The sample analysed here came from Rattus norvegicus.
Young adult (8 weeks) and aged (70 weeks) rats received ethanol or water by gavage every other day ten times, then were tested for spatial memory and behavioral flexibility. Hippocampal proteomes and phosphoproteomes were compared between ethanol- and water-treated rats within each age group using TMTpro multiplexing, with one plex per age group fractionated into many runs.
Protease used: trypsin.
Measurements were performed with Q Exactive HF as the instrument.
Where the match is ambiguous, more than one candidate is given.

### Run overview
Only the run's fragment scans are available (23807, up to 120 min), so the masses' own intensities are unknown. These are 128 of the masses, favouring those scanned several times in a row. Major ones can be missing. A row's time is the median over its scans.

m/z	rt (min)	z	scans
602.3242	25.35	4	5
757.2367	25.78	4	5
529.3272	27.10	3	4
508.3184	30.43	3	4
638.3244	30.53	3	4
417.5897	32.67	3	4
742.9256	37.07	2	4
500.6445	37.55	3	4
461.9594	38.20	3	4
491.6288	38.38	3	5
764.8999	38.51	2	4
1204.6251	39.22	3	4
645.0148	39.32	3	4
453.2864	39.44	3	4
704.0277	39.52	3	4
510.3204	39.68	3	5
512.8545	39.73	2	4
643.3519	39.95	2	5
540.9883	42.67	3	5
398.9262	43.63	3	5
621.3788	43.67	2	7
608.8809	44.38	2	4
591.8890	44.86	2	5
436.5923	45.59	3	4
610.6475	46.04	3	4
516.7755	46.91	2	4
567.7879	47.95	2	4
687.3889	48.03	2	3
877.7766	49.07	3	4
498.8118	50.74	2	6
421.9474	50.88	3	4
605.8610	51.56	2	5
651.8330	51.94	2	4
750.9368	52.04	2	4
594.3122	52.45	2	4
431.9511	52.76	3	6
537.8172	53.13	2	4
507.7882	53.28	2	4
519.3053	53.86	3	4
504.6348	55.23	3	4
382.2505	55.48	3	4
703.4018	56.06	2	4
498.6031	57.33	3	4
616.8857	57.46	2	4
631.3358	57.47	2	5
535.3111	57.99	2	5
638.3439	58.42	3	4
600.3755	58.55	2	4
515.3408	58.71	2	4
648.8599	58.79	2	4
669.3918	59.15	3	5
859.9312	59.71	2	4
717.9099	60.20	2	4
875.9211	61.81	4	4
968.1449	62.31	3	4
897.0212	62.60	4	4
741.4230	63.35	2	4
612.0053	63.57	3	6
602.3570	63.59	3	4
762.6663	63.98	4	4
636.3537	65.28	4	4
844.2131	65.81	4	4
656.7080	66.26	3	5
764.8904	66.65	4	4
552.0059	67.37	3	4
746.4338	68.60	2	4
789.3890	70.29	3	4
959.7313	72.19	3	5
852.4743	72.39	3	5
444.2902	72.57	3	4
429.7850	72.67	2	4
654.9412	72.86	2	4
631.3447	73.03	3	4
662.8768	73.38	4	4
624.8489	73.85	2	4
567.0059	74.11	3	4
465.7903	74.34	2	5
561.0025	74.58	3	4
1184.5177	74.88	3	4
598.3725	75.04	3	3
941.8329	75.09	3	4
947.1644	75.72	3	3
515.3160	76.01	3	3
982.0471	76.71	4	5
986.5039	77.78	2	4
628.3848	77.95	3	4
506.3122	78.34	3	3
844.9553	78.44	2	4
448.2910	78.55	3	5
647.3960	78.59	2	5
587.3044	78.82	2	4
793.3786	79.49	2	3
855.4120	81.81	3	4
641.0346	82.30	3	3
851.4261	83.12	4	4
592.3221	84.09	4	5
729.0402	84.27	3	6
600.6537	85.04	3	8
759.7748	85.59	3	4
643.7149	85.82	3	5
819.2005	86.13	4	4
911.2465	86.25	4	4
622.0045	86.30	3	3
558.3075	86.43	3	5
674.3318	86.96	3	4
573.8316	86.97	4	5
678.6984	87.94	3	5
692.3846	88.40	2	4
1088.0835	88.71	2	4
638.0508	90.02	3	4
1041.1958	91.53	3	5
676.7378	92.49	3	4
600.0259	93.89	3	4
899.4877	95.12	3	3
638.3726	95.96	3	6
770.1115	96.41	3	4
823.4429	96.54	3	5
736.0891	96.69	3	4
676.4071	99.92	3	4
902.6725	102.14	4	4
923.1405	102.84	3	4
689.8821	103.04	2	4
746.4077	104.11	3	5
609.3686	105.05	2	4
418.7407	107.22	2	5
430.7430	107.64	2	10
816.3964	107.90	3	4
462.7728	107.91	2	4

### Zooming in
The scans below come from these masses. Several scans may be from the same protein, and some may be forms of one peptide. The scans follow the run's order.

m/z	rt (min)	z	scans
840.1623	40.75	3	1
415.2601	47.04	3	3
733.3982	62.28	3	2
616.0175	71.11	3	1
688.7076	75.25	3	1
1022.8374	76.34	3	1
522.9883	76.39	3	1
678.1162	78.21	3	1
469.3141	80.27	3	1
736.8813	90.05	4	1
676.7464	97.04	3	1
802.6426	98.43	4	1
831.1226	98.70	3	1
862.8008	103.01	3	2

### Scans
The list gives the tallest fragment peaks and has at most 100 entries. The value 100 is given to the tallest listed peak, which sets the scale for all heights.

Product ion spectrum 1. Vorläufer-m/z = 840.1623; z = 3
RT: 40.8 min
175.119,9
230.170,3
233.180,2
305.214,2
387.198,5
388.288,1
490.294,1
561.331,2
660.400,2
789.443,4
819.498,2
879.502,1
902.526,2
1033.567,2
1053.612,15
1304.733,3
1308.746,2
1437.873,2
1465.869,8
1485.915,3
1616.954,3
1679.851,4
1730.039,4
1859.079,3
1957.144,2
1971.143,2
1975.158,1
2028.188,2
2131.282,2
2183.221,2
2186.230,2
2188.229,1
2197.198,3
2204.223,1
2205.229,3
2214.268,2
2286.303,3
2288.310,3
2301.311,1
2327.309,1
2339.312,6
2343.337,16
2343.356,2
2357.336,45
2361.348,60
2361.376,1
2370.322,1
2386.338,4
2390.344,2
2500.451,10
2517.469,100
Rank 1: [+304.2071]-GQAVELMK[+304.2071]PHK[+304.2071]PDR
ID confidence: almost certain, 99%
Fragment matches: y1 at 175.119, cleaved tag at 305.214, y3 at 387.198, b2 at 490.294, b3 at 561.331, b4 at 660.400, b5 at 789.443, y4 at 819.498, b6 at 902.526, b7 at 1033.567, y6 at 1053.612, a8 at 1437.873, b8 at 1465.869, y7 at 1485.915, y8 at 1616.954, y9 at 1730.039, y10 at 1859.079

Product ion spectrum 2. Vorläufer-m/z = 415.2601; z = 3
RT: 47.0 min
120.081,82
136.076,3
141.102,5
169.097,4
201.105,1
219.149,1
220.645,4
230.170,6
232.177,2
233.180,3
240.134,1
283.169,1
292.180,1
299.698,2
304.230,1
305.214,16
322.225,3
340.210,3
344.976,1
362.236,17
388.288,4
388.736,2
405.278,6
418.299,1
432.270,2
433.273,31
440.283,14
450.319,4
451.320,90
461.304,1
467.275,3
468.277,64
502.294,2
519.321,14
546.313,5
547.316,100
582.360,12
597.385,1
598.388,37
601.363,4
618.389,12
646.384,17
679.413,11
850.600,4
Rank 1: no confident match

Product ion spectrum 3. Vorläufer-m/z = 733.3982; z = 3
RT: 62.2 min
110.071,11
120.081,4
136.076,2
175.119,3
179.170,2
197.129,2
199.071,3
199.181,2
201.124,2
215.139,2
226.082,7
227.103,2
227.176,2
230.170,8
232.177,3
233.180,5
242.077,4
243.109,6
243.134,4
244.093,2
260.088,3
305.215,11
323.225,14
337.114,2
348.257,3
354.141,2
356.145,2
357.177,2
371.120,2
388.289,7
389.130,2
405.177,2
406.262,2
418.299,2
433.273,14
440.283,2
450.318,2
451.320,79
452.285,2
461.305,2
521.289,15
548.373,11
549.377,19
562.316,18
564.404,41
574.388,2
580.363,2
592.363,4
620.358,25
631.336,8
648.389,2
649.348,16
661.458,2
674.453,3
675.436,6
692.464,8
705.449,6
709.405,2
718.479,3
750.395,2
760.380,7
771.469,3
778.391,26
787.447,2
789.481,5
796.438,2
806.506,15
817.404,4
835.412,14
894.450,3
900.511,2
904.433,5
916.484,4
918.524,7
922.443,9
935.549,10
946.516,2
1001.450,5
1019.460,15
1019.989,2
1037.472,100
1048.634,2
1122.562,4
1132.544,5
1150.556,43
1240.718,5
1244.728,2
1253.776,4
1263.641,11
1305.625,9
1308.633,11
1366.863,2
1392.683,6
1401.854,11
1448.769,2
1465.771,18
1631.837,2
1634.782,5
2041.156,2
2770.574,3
Rank 1: [+304.2071]-QESEGSDLLENQIK[+304.2071]
ID confidence: almost certain, 99%
Fragment matches: int. LL-CO at 199.181, int. LE-CO at 215.139, int. EN-H2O at 226.082, int. LL at 227.176, int. GSD-H2O at 242.077, int. NQ at 243.109, int. LE at 243.134, int. EN at 244.093, int. GSD at 260.088, cleaved tag at 305.215, int. LEN at 357.177, int. EGSD at 389.130, b1 at 433.273, y1 at 451.320, b2 at 562.316, y2 at 564.404, b3-H2O at 631.336, b3 at 649.348, y3-H2O at 674.453, y3-NH3 at 675.436, y3 at 692.464, a4 at 750.395, b4-H2O at 760.380, b4 at 778.391, y4-NH3 at 789.481, y4 at 806.506, b5-H2O at 817.404, b5 at 835.412, a6 at 894.450, b6-H2O at 904.433, y5-NH3 at 918.524, b6 at 922.443, y5 at 935.549, b7-H2O at 1019.460, b7 at 1037.472, y6 at 1048.634, a8 at 1122.562, b8-H2O at 1132.544, b8 at 1150.556, b9 at 1263.641, b10 at 1392.683, b12 at 1634.782
Looks chimeric with: [+304.2071]-QPWAEPEEMSEEK[+304.2071], 3+, precursor 733.37. Ions: y2 at 580.363, y3 at 709.405, b4 at 787.447, y4 at 796.438, b5 at 916.484

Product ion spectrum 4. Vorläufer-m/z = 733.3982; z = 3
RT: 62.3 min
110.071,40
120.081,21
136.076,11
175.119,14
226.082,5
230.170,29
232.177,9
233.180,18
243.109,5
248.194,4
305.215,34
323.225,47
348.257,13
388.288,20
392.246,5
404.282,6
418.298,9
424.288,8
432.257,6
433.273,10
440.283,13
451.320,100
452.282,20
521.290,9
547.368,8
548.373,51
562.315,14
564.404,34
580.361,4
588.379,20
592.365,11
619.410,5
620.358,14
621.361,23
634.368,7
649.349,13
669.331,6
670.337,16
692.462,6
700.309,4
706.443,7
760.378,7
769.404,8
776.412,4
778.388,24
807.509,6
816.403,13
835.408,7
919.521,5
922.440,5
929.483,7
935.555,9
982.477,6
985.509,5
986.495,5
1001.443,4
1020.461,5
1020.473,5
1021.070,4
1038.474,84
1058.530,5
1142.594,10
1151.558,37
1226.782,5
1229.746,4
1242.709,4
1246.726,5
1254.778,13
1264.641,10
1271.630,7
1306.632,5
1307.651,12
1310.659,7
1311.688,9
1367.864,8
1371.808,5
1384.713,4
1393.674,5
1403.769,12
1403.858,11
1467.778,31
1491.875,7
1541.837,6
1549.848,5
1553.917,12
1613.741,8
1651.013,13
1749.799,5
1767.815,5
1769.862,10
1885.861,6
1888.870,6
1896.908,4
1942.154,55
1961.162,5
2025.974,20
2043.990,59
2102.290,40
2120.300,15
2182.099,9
Same precursor as scan 3 and at about the same time. Shared peaks include that scan's b3, b4, b5, b6, y1, y2, y3 and y5.
Rank 1: [+304.2071]-QESEGSDLLENQIK[+304.2071]
ID confidence: almost certain, 99%
Fragment matches: cleaved tag at 305.215, b1 at 433.273, y1 at 451.320, b2 at 562.315, y2 at 564.404, a3 at 621.361, b3 at 649.349, y3 at 692.462, b4-H2O at 760.378, b4 at 778.388, b5 at 835.408, b6 at 922.440, y5 at 935.555, y10-NH3 at 1403.769, y11 at 1549.848

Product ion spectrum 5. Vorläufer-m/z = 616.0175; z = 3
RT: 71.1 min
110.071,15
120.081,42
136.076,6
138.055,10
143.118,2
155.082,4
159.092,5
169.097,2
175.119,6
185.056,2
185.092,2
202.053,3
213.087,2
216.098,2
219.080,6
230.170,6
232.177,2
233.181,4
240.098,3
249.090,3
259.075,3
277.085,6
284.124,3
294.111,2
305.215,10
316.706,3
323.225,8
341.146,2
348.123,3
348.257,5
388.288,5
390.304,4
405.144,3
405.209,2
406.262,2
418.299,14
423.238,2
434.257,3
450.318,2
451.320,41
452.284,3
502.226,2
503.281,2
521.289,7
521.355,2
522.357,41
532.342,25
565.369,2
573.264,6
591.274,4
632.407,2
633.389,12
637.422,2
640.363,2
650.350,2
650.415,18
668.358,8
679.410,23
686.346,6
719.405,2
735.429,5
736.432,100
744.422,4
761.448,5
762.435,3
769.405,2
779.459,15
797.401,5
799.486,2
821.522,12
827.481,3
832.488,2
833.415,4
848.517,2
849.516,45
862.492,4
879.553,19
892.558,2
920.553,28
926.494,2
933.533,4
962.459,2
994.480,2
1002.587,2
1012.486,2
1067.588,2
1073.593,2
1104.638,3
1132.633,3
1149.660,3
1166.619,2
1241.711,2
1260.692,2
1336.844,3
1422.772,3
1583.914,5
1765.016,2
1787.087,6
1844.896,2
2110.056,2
Rank 1: [+304.2071]-LNFGLAM[+15.9949]EQAK[+304.2071]
ID confidence: almost certain, 99%
Fragment matches: immonium F at 120.081, int. AM[+15.9949] at 219.080, int. M[+15.9949]E-CO at 249.090, int. M[+15.9949]E-H2O at 259.075, int. M[+15.9949]E at 277.085, cleaved tag at 305.215, int. AM[+15.9949]E at 348.123, a1 at 390.304, int. M[+15.9949]EQ at 405.144, b1 at 418.299, y1 at 451.320, y2 at 522.357, b2 at 532.342, y3-H2O at 632.407, y3-NH3 at 633.389, y3 at 650.415, b3 at 679.410, b4-NH3 at 719.405, b4 at 736.432, y4-H2O at 761.448, y4-NH3 at 762.435, y4 at 779.459, a5 at 821.522, b5-NH3 at 832.488, b5 at 849.516, y5-CH4SO at 862.492, a6 at 892.558, b6 at 920.553, y5 at 926.494, y6-CH4SO at 933.533, b7 at 1067.588, b8-CH4SO at 1132.633, b9-CH4SO at 1260.692

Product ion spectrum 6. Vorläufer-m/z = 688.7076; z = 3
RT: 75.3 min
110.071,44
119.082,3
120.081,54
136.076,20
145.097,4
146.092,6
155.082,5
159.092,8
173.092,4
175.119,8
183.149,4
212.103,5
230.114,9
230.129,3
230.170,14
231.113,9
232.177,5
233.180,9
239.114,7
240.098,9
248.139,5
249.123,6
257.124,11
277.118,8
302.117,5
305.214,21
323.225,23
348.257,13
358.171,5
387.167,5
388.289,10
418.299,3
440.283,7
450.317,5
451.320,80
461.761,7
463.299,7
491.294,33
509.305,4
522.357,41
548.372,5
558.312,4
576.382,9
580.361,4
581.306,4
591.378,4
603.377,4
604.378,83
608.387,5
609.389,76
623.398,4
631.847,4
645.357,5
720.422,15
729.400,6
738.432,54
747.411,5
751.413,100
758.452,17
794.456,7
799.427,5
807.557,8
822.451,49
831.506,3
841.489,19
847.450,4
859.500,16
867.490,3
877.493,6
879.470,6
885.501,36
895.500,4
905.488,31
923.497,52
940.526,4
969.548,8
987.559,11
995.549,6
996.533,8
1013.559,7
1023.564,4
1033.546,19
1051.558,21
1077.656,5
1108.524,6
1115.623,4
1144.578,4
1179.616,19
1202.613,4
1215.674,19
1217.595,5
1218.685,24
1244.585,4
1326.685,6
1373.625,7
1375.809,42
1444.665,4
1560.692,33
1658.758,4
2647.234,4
Rank 1: [+304.2071]-WLM[+15.9949]ATQQFESAK[+304.2071]
ID confidence: almost certain, 99%
Fragment matches: immonium F at 120.081, int. AT-CO at 145.097, int. AT-H2O at 155.082, immonium W at 159.092, int. AT at 173.092, int. TQ-H2O at 212.103, int. TQ at 230.114, int. FE-CO at 249.123, int. QQ at 257.124, int. FE at 277.118, cleaved tag at 305.214, int. TQQ at 358.171, y1 at 451.320, a1 at 463.299, b1 at 491.294, y2 at 522.357, a2 at 576.382, y3-H2O at 591.378, b2 at 604.378, y3 at 609.389, y4-H2O at 720.422, y4 at 738.432, b3 at 751.413, b4-CH4SO at 758.452, a4 at 794.456, b4 at 822.451, b5-CH4SO at 859.500, y5-H2O at 867.490, y5 at 885.501, a5 at 895.500, b5-H2O at 905.488, b5 at 923.497, b6-CH4SO at 987.559, y6-H2O at 995.549, y6-NH3 at 996.533, y6 at 1013.559, a6 at 1023.564, b6-H2O at 1033.546, b6 at 1051.558, b7-CH4SO at 1115.623, b7 at 1179.616, b8 at 1326.685

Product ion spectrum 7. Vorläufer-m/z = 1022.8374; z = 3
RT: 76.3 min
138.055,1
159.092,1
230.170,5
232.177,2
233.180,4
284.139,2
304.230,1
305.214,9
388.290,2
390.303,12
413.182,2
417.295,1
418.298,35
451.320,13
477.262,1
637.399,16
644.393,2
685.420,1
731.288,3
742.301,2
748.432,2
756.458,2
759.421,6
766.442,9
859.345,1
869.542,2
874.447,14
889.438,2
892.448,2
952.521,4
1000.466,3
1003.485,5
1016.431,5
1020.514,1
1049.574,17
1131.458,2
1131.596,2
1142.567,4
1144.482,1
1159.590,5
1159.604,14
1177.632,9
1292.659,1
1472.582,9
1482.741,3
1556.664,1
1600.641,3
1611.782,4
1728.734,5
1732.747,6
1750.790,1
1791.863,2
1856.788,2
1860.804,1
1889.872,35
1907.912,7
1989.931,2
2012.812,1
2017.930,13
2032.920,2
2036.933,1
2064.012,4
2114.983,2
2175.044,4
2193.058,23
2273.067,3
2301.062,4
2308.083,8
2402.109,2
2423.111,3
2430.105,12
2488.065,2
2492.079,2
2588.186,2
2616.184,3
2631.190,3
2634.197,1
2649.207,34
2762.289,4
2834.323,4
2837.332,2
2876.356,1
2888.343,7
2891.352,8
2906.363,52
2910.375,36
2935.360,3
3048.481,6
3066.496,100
Rank 1: [+304.2071]-LPEDDERPPEEYDQPWEWK[+304.2071]
ID confidence: almost certain, 99%
Fragment matches: immonium W at 159.092, int. PW at 284.139, cleaved tag at 305.214, a1 at 390.303, int. PWE at 413.182, b1 at 418.298, y1 at 451.320, y2 at 637.399, b3 at 644.393, int. PPEEYD at 731.288, int. PEDDER at 742.301, y3-H2O at 748.432, b4 at 759.421, y3 at 766.442, b5 at 874.447, y4 at 952.521, b14-H2O^2 at 1000.466, b6 at 1003.485, y5 at 1049.574, a7 at 1131.596, b7-NH3 at 1142.567, b7 at 1159.590, y6 at 1177.632, y7 at 1292.659, b10 at 1482.741, b11 at 1611.782, b13 at 1889.872, y12 at 1907.912, a14 at 1989.931, b14 at 2017.930, y13 at 2064.012, b15 at 2114.983, y14-H2O at 2175.044, y14 at 2193.058, a16 at 2273.067, b16 at 2301.062, y15 at 2308.083, a17 at 2402.109, y16 at 2423.111, b17 at 2430.105, a18 at 2588.186, b18 at 2616.184, y18-H2O at 2631.190, y18 at 2649.207, p at 3066.496

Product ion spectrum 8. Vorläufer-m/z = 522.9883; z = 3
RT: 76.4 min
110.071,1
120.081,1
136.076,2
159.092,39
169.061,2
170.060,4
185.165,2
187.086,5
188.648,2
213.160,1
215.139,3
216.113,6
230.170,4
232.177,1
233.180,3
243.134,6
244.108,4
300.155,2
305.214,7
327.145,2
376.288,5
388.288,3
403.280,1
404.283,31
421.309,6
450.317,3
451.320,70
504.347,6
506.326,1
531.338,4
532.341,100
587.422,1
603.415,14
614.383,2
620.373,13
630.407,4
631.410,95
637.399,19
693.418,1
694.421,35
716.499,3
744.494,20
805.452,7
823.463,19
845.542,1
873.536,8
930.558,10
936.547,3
Rank 1: [+304.2071]-VQVLEGWK[+304.2071]
ID confidence: almost certain, 99%
Fragment matches: immonium W at 159.092, int. VL-CO at 185.165, int. VL at 213.160, int. LE-CO at 215.139, int. GW-CO at 216.113, int. LE at 243.134, int. GW at 244.108, int. LEG at 300.155, cleaved tag at 305.214, a1 at 376.288, b1 at 404.283, y1 at 451.320, a2 at 504.347, b2 at 532.341, a3 at 603.415, b3-NH3 at 614.383, y2-NH3 at 620.373, b3 at 631.410, y2 at 637.399, y3 at 694.421, a4 at 716.499, b4 at 744.494, y4-H2O at 805.452, y4 at 823.463, a5 at 845.542, b5 at 873.536, b6 at 930.558, y5 at 936.547

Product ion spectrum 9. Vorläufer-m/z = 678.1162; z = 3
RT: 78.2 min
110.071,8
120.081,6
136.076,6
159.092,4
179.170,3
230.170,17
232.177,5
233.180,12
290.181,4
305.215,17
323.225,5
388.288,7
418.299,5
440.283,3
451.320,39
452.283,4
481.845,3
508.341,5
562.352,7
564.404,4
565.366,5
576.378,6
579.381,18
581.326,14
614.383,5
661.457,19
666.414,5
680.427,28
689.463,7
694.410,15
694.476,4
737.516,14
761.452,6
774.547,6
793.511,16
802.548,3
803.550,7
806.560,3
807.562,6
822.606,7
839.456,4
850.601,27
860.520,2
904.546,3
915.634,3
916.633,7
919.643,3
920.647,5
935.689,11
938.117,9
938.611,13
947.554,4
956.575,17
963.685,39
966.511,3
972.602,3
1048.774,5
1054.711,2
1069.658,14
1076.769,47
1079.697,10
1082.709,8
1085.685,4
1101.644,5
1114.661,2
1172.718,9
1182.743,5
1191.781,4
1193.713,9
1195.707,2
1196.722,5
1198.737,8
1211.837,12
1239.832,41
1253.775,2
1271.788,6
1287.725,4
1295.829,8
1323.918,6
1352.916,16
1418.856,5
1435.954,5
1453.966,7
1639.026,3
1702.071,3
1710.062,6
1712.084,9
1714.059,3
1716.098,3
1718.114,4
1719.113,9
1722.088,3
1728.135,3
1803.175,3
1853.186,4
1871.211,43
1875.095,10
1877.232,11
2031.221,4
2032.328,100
Rank 1: [+304.2071]-K[+304.2071]LILYLTQK[+304.2071]
ID confidence: almost certain, 99%
Fragment matches: immonium Y at 136.076, cleaved tag at 305.215, y1 at 451.320, y2-NH3 at 562.352, y2 at 579.381, y3 at 680.427, b1 at 737.516, y4 at 793.511, a2 at 822.606, b2 at 850.601, a3 at 935.689, y5 at 956.575, b3 at 963.685, a4 at 1048.774, y6 at 1069.658, b4 at 1076.769, y7 at 1182.743, a5 at 1211.837, b5 at 1239.832, y8 at 1295.829, b6 at 1352.916, b7-H2O at 1435.954, b7 at 1453.966, p at 2032.328

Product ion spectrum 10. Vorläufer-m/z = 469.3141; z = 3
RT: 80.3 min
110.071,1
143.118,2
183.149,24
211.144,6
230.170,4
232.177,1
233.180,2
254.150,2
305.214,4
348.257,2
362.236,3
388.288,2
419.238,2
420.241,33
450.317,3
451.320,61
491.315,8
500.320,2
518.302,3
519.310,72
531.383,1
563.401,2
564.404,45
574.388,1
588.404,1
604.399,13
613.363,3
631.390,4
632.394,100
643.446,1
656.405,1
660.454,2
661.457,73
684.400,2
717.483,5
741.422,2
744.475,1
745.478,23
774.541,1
Rank 1: [+304.2071]-DVLLPLK[+304.2071]
ID confidence: almost certain, 99%
Fragment matches: int. LP-CO at 183.149, int. LP at 211.144, cleaved tag at 305.214, b1 at 420.241, y1 at 451.320, a2 at 491.315, b2 at 519.310, y2 at 564.404, a3 at 604.399, b3 at 632.394, y3-H2O at 643.446, y3 at 661.457, a4 at 717.483, b4 at 745.478, y4 at 774.541

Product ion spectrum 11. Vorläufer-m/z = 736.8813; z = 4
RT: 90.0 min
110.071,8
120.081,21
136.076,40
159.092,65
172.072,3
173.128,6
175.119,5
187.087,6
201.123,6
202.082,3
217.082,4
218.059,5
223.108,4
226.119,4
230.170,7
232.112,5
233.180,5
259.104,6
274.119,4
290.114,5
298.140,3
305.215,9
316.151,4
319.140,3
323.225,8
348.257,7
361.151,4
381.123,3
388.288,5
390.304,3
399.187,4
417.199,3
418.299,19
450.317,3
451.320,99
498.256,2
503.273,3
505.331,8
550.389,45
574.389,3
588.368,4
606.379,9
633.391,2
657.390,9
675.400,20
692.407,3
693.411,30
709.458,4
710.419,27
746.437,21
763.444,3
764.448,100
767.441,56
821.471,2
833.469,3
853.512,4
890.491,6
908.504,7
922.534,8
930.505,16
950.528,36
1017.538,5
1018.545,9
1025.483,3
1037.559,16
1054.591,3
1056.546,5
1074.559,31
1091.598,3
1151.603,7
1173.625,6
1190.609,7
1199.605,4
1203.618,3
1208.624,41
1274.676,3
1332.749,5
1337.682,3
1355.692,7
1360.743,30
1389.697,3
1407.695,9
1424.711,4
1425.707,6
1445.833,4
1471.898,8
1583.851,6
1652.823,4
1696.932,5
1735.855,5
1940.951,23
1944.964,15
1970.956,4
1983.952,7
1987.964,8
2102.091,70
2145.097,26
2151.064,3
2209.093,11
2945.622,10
Rank 1: [+304.2071]-ISTSAWSNGFSLDTVGSYGC[+57.0215]VK[+304.2071]
ID confidence: almost certain, 99%
Fragment matches: immonium F at 120.081, immonium Y at 136.076, immonium W at 159.092, int. NG at 172.072, int. SL-CO at 173.128, int. SL at 201.123, int. SN at 202.082, int. DT at 217.082, int. GC[+57.0215] at 218.059, int. SNG at 259.104, int. WS at 274.119, int. SLD-H2O at 298.140, cleaved tag at 305.215, int. SLD at 316.151, int. NGF at 319.140, int. YGC[+57.0215] at 381.123, a1 at 390.304, int. SLDT at 417.199, b1 at 418.299, y1 at 451.320, b2 at 505.331, y2 at 550.389, b3-H2O at 588.368, b3 at 606.379, b4-H2O at 675.400, y3-H2O at 692.407, b4 at 693.411, y3 at 710.419, b5-H2O at 746.437, b5 at 764.448, y4 at 767.441, a6 at 922.534, y5 at 930.505, b6 at 950.528, y6 at 1017.538, b7 at 1037.559, y7-H2O at 1056.546, y7 at 1074.559, b8 at 1151.603, y8 at 1173.625, b9-H2O at 1190.609, b9 at 1208.624, y9 at 1274.676, b10-H2O at 1337.682, b10 at 1355.692, y10 at 1389.697, b11-H2O at 1424.711, b11-NH3 at 1425.707, b13-H2O at 1652.823

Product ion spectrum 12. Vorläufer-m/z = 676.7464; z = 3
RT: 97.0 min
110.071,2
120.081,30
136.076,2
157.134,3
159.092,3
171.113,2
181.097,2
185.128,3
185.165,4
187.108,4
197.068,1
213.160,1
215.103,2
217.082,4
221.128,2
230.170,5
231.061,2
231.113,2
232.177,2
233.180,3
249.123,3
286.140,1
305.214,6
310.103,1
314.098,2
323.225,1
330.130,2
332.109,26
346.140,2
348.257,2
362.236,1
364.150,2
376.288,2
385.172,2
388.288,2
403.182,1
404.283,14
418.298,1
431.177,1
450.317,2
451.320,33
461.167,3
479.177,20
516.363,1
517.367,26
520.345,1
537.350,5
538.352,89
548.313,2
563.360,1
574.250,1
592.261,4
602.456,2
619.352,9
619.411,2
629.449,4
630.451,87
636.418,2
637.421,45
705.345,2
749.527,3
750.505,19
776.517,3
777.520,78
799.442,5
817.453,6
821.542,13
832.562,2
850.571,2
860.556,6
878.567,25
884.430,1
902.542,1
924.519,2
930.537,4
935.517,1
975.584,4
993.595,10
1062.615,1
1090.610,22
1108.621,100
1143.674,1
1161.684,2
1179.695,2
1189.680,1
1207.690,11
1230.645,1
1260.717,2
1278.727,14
Rank 1: [+304.2071]-VLLFTDDVALVSK[+304.2071]
ID confidence: almost certain, 99%
Fragment matches: immonium F at 120.081, int. AL-CO at 157.134, int. VA at 171.113, int. AL at 185.128, int. LV-CO at 185.165, int. VS at 187.108, int. LV at 213.160, int. DV at 215.103, int. TD at 217.082, int. FT-CO at 221.128, int. DD at 231.061, int. FT-H2O at 231.113, int. FT at 249.123, int. DVA at 286.140, cleaved tag at 305.214, int. TDD-H2O at 314.098, int. DDV at 330.130, int. TDD at 332.109, int. FTD-H2O at 346.140, int. FTD at 364.150, a1 at 376.288, b1 at 404.283, int. TDDV at 431.177, y1 at 451.320, int. FTDD at 479.177, b2 at 517.367, y2-H2O at 520.345, y2 at 538.352, a3 at 602.456, y3-H2O at 619.411, b3 at 630.451, y3 at 637.421, a4 at 749.527, y4 at 750.505, b4 at 777.520, y5 at 821.542, a5 at 850.571, b5-H2O at 860.556, b5 at 878.567, b6-H2O at 975.584, b6 at 993.595, b7-H2O at 1090.610, b7 at 1108.621, a8 at 1179.695, b8-H2O at 1189.680, b8 at 1207.690, b9-H2O at 1260.717, b9 at 1278.727

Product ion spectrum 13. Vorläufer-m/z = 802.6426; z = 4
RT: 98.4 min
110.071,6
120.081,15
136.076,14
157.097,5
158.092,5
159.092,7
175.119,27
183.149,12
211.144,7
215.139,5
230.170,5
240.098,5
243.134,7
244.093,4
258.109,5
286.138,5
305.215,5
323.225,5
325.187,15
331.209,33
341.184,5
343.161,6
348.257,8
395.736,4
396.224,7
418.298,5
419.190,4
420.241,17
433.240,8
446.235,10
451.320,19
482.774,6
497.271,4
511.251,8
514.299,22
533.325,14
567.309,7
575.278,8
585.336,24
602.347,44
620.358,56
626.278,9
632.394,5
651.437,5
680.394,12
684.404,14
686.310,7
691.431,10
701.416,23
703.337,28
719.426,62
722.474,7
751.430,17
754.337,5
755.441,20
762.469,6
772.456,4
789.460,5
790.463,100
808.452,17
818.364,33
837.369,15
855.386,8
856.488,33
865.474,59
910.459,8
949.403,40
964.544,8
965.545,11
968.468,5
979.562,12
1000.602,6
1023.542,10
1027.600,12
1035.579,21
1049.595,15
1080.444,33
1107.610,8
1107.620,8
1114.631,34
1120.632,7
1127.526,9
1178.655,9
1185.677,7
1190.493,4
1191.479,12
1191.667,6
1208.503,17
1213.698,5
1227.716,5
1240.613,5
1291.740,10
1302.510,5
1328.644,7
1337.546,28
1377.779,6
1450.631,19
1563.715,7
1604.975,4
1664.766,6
Rank 1: [+304.2071]-DISVAPLNADDQTLLEQMMDQEDGVR
ID confidence: almost certain, 99%
Fragment matches: int. GV at 157.097, y1-NH3 at 158.092, y1 at 175.119, int. PL-CO at 183.149, int. PL at 211.144, int. TL at 215.139, int. EQ-H2O at 240.098, int. LE at 243.134, int. DQ at 244.093, int. EQ at 258.109, cleaved tag at 305.215, int. PLN at 325.187, y3 at 331.209, int. APLN at 396.224, b1 at 420.241, y4 at 446.235, int. PLNAD at 511.251, b2 at 533.325, y5 at 575.278, b3-H2O at 602.347, b3 at 620.358, int. PLNADD at 626.278, y6-NH3 at 686.310, a4 at 691.431, b4-H2O at 701.416, y6 at 703.337, b4 at 719.426, a5 at 762.469, b5-H2O at 772.456, b5 at 790.463, y7 at 818.364, y8 at 949.403, b7 at 1000.602, y9 at 1080.444, b9 at 1185.677, y10-H2O at 1190.493, y10-NH3 at 1191.479, y10 at 1208.503, y11 at 1337.546, y12 at 1450.631, y13 at 1563.715, y14 at 1664.766

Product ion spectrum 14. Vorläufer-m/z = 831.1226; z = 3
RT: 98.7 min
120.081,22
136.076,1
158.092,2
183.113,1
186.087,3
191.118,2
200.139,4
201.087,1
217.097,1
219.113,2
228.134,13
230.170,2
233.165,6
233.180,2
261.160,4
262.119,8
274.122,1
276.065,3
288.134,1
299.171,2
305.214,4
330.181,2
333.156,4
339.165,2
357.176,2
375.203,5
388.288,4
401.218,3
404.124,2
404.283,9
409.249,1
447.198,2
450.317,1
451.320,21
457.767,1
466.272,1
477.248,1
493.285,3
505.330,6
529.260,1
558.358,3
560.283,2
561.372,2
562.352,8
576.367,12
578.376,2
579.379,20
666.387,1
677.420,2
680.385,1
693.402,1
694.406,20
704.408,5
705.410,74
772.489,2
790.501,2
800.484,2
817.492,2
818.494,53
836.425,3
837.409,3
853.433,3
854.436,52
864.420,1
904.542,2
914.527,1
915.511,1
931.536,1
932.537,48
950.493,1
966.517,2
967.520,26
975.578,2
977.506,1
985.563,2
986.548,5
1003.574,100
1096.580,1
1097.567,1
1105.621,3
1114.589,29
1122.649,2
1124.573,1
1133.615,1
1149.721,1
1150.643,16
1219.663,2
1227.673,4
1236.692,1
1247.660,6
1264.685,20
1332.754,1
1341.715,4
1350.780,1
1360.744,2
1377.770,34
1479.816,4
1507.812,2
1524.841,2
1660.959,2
Rank 1: [+304.2071]-VTAELNAFNIFIC[+57.0215]DQK[+304.2071]
ID confidence: almost certain, 99%
Fragment matches: immonium F at 120.081, int. NA-CO at 158.092, int. NA at 186.087, int. AF-CO at 191.118, int. LN-CO at 200.139, int. AE at 201.087, int. AF at 219.113, int. LN at 228.134, int. IF-CO at 233.165, int. IF at 261.160, int. FN at 262.119, int. IC[+57.0215] at 274.122, int. C[+57.0215]D at 276.065, int. LNA at 299.171, cleaved tag at 305.214, int. NAF at 333.156, int. ELN-H2O at 339.165, int. ELN at 357.176, int. FNI at 375.203, int. C[+57.0215]DQ at 404.124, b1 at 404.283, int. NAFN at 447.198, y1 at 451.320, b2 at 505.330, b3-H2O at 558.358, y2-H2O at 561.372, y2-NH3 at 562.352, b3 at 576.367, y2 at 579.379, a4 at 677.420, y3 at 694.406, b4 at 705.410, a5 at 790.501, b5-H2O at 800.484, b5 at 818.494, y4-H2O at 836.425, y4-NH3 at 837.409, y4 at 854.436, a6 at 904.542, b6-H2O at 914.527, b6-NH3 at 915.511, b6 at 932.537, y5-NH3 at 950.493, y5 at 967.520, a7 at 975.578, b7-H2O at 985.563, b7-NH3 at 986.548, b7 at 1003.574, y6-H2O at 1096.580, y6-NH3 at 1097.567, y6 at 1114.589, a8 at 1122.649, b8-NH3 at 1133.615, b8 at 1150.643, y7 at 1227.673, a9 at 1236.692, b9-NH3 at 1247.660, b9 at 1264.685, y8 at 1341.715, b10-NH3 at 1360.744, b10 at 1377.770, b11-NH3 at 1507.812, b11 at 1524.841

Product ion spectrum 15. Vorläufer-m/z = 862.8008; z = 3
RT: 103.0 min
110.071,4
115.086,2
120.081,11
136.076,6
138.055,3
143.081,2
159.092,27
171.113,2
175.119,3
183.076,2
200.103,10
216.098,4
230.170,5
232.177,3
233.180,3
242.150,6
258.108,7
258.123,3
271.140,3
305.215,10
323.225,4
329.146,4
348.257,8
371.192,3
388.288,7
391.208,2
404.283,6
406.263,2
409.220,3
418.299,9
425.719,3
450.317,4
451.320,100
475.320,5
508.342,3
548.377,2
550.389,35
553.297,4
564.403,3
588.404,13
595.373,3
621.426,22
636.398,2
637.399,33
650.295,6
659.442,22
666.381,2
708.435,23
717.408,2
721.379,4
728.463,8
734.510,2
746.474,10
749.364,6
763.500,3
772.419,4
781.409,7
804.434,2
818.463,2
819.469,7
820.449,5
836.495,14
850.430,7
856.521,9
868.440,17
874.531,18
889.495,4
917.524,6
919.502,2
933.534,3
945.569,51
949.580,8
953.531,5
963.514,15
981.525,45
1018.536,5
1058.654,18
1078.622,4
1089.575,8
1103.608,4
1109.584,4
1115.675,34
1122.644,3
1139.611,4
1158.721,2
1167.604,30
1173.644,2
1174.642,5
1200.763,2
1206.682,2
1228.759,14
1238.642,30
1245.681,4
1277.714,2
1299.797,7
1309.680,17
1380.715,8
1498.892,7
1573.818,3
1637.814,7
Rank 1: [+304.2071]-TM[+15.9949]LDSLWAAAQELQAWK[+304.2071]
ID confidence: almost certain, 99%
Fragment matches: int. AA-CO at 115.086, int. AA at 143.081, immonium W at 159.092, int. AQ at 200.103, int. LQ at 242.150, int. QE at 258.108, int. WA at 258.123, int. AAQ at 271.140, cleaved tag at 305.215, int. AQE at 329.146, int. QEL at 371.192, b1 at 406.263, y1 at 451.320, b2 at 553.297, y2 at 637.399, b3 at 666.381, y3 at 708.435, b4-CH4SO at 717.408, b4 at 781.409, y4-NH3 at 819.469, y4 at 836.495, b5-H2O at 850.430, b5 at 868.440, b6-CH4SO at 917.524, y5 at 949.580, a6 at 953.531, b6-H2O at 963.514, b6 at 981.525, y6 at 1078.622, b7-CH4SO at 1103.608, a7 at 1139.611, b7 at 1167.604, b8-CH4SO at 1174.642, y7 at 1206.682, b8 at 1238.642, b9-CH4SO at 1245.681, y8 at 1277.714, b9 at 1309.680, b10 at 1380.715, b12-CH4SO at 1573.818, b12 at 1637.814

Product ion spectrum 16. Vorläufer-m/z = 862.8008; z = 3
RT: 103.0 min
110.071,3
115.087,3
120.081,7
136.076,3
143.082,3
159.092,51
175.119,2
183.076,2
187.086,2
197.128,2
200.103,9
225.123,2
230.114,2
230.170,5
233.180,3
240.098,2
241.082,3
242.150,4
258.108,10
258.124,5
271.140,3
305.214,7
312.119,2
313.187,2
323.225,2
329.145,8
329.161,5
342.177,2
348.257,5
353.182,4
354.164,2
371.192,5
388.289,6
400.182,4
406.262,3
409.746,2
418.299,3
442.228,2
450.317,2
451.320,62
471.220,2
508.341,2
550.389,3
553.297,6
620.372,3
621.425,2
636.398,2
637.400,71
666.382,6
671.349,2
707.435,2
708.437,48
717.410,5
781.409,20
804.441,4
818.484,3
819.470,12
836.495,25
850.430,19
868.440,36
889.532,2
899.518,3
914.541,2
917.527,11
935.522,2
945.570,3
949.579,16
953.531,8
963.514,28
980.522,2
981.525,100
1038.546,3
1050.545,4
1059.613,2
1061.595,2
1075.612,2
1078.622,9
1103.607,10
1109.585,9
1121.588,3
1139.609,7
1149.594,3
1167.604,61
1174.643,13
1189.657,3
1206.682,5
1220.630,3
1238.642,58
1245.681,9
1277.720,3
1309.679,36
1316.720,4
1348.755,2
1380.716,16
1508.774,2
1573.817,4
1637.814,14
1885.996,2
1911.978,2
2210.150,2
Same precursor as scan 15 and at about the same time. Shared peaks include scan 15's y1, y2, y3, y4, y5, y6, y7 and y8.
Rank 1: [+304.2071]-TM[+15.9949]LDSLWAAAQELQAWK[+304.2071]
ID confidence: almost certain, 99%
Fragment matches: int. AA-CO at 115.087, int. AA at 143.082, immonium W at 159.092, int. AQ at 200.103, int. QE-CO at 230.114, int. QE-H2O at 240.098, int. LQ at 242.150, int. QE at 258.108, int. WA at 258.124, int. AAQ at 271.140, cleaved tag at 305.214, int. LQA at 313.187, int. AQE at 329.145, int. WAA at 329.161, int. AAAQ at 342.177, int. QEL-H2O at 353.182, int. QEL at 371.192, int. AAQE at 400.182, b1 at 406.262, int. AQEL at 442.228, y1 at 451.320, b2 at 553.297, y2-NH3 at 620.372, y2 at 637.400, b3 at 666.382, y3 at 708.437, b4-CH4SO at 717.410, b4 at 781.409, b5-CH4SO at 804.441, y4-H2O at 818.484, y4-NH3 at 819.470, y4 at 836.495, b5-H2O at 850.430, b5 at 868.440, b6-CH4SO at 917.527, y5 at 949.579, a6 at 953.531, b6-H2O at 963.514, b6 at 981.525, y6-NH3 at 1061.595, y6 at 1078.622, b7-CH4SO at 1103.607, a7 at 1139.609, b7-H2O at 1149.594, b7 at 1167.604, b8-CH4SO at 1174.643, y7-NH3 at 1189.657, y7 at 1206.682, b8-H2O at 1220.630, b8 at 1238.642, b9-CH4SO at 1245.681, y8 at 1277.720, b9 at 1309.679, b10-CH4SO at 1316.720, y9 at 1348.755, b10 at 1380.716, b11 at 1508.774, b12-CH4SO at 1573.817, b12 at 1637.814, b15-CH4SO at 1885.996

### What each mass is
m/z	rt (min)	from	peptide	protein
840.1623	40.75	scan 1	[+304.2071]-GQAVELMK[+304.2071]PHK[+304.2071]PDR	Ppm1e
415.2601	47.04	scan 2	no label	-
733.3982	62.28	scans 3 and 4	[+304.2071]-QESEGSDLLENQIK[+304.2071]	Vps13c
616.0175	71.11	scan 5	[+304.2071]-LNFGLAM[+15.9949]EQAK[+304.2071]	Tkfc
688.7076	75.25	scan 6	[+304.2071]-WLM[+15.9949]ATQQFESAK[+304.2071]	Slc22a23
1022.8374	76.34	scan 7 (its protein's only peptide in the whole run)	[+304.2071]-LPEDDERPPEEYDQPWEWK[+304.2071]	Shf (rests on one peptide)
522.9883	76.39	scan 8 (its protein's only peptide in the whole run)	[+304.2071]-VQVLEGWK[+304.2071]	Nqo1 (rests on one peptide)
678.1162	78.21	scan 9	[+304.2071]-K[+304.2071]LILYLTQK[+304.2071]	Slc22a23
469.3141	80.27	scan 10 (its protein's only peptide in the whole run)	[+304.2071]-DVLLPLK[+304.2071]	Ube2j1 (rests on one peptide)
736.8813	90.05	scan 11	[+304.2071]-ISTSAWSNGFSLDTVGSYGC[+57.0215]VK[+304.2071]	Vps13c
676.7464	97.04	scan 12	[+304.2071]-VLLFTDDVALVSK[+304.2071]	Vps13c
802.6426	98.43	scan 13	[+304.2071]-DISVAPLNADDQTLLEQMMDQEDGVR	Xpr1
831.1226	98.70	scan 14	[+304.2071]-VTAELNAFNIFIC[+57.0215]DQK[+304.2071]	Vps13c
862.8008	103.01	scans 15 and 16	[+304.2071]-TM[+15.9949]LDSLWAAAQELQAWK[+304.2071]	Tkfc

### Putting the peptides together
- Scans 3, 4, 11, 12 and 14: 4 peptides of Vacuolar protein sorting 13 homolog C (Vps13c, A0A8I5ZMR7). These scans cover residues 1575-1590, 2792-2813, 3033-3045 and 3584-3597 of its 3718 residues.
- Scans 5, 15 and 16: 2 peptides of Triokinase/FMN cyclase (Tkfc, Q4KLZ6). These scans cover residues 116-126 and 494-510 of its 578 residues.
- Scans 6 and 9: 2 peptides of Solute carrier family 22 member 23 (Slc22a23, Q9QZG1). These scans cover residues 364-384 of its 689 residues.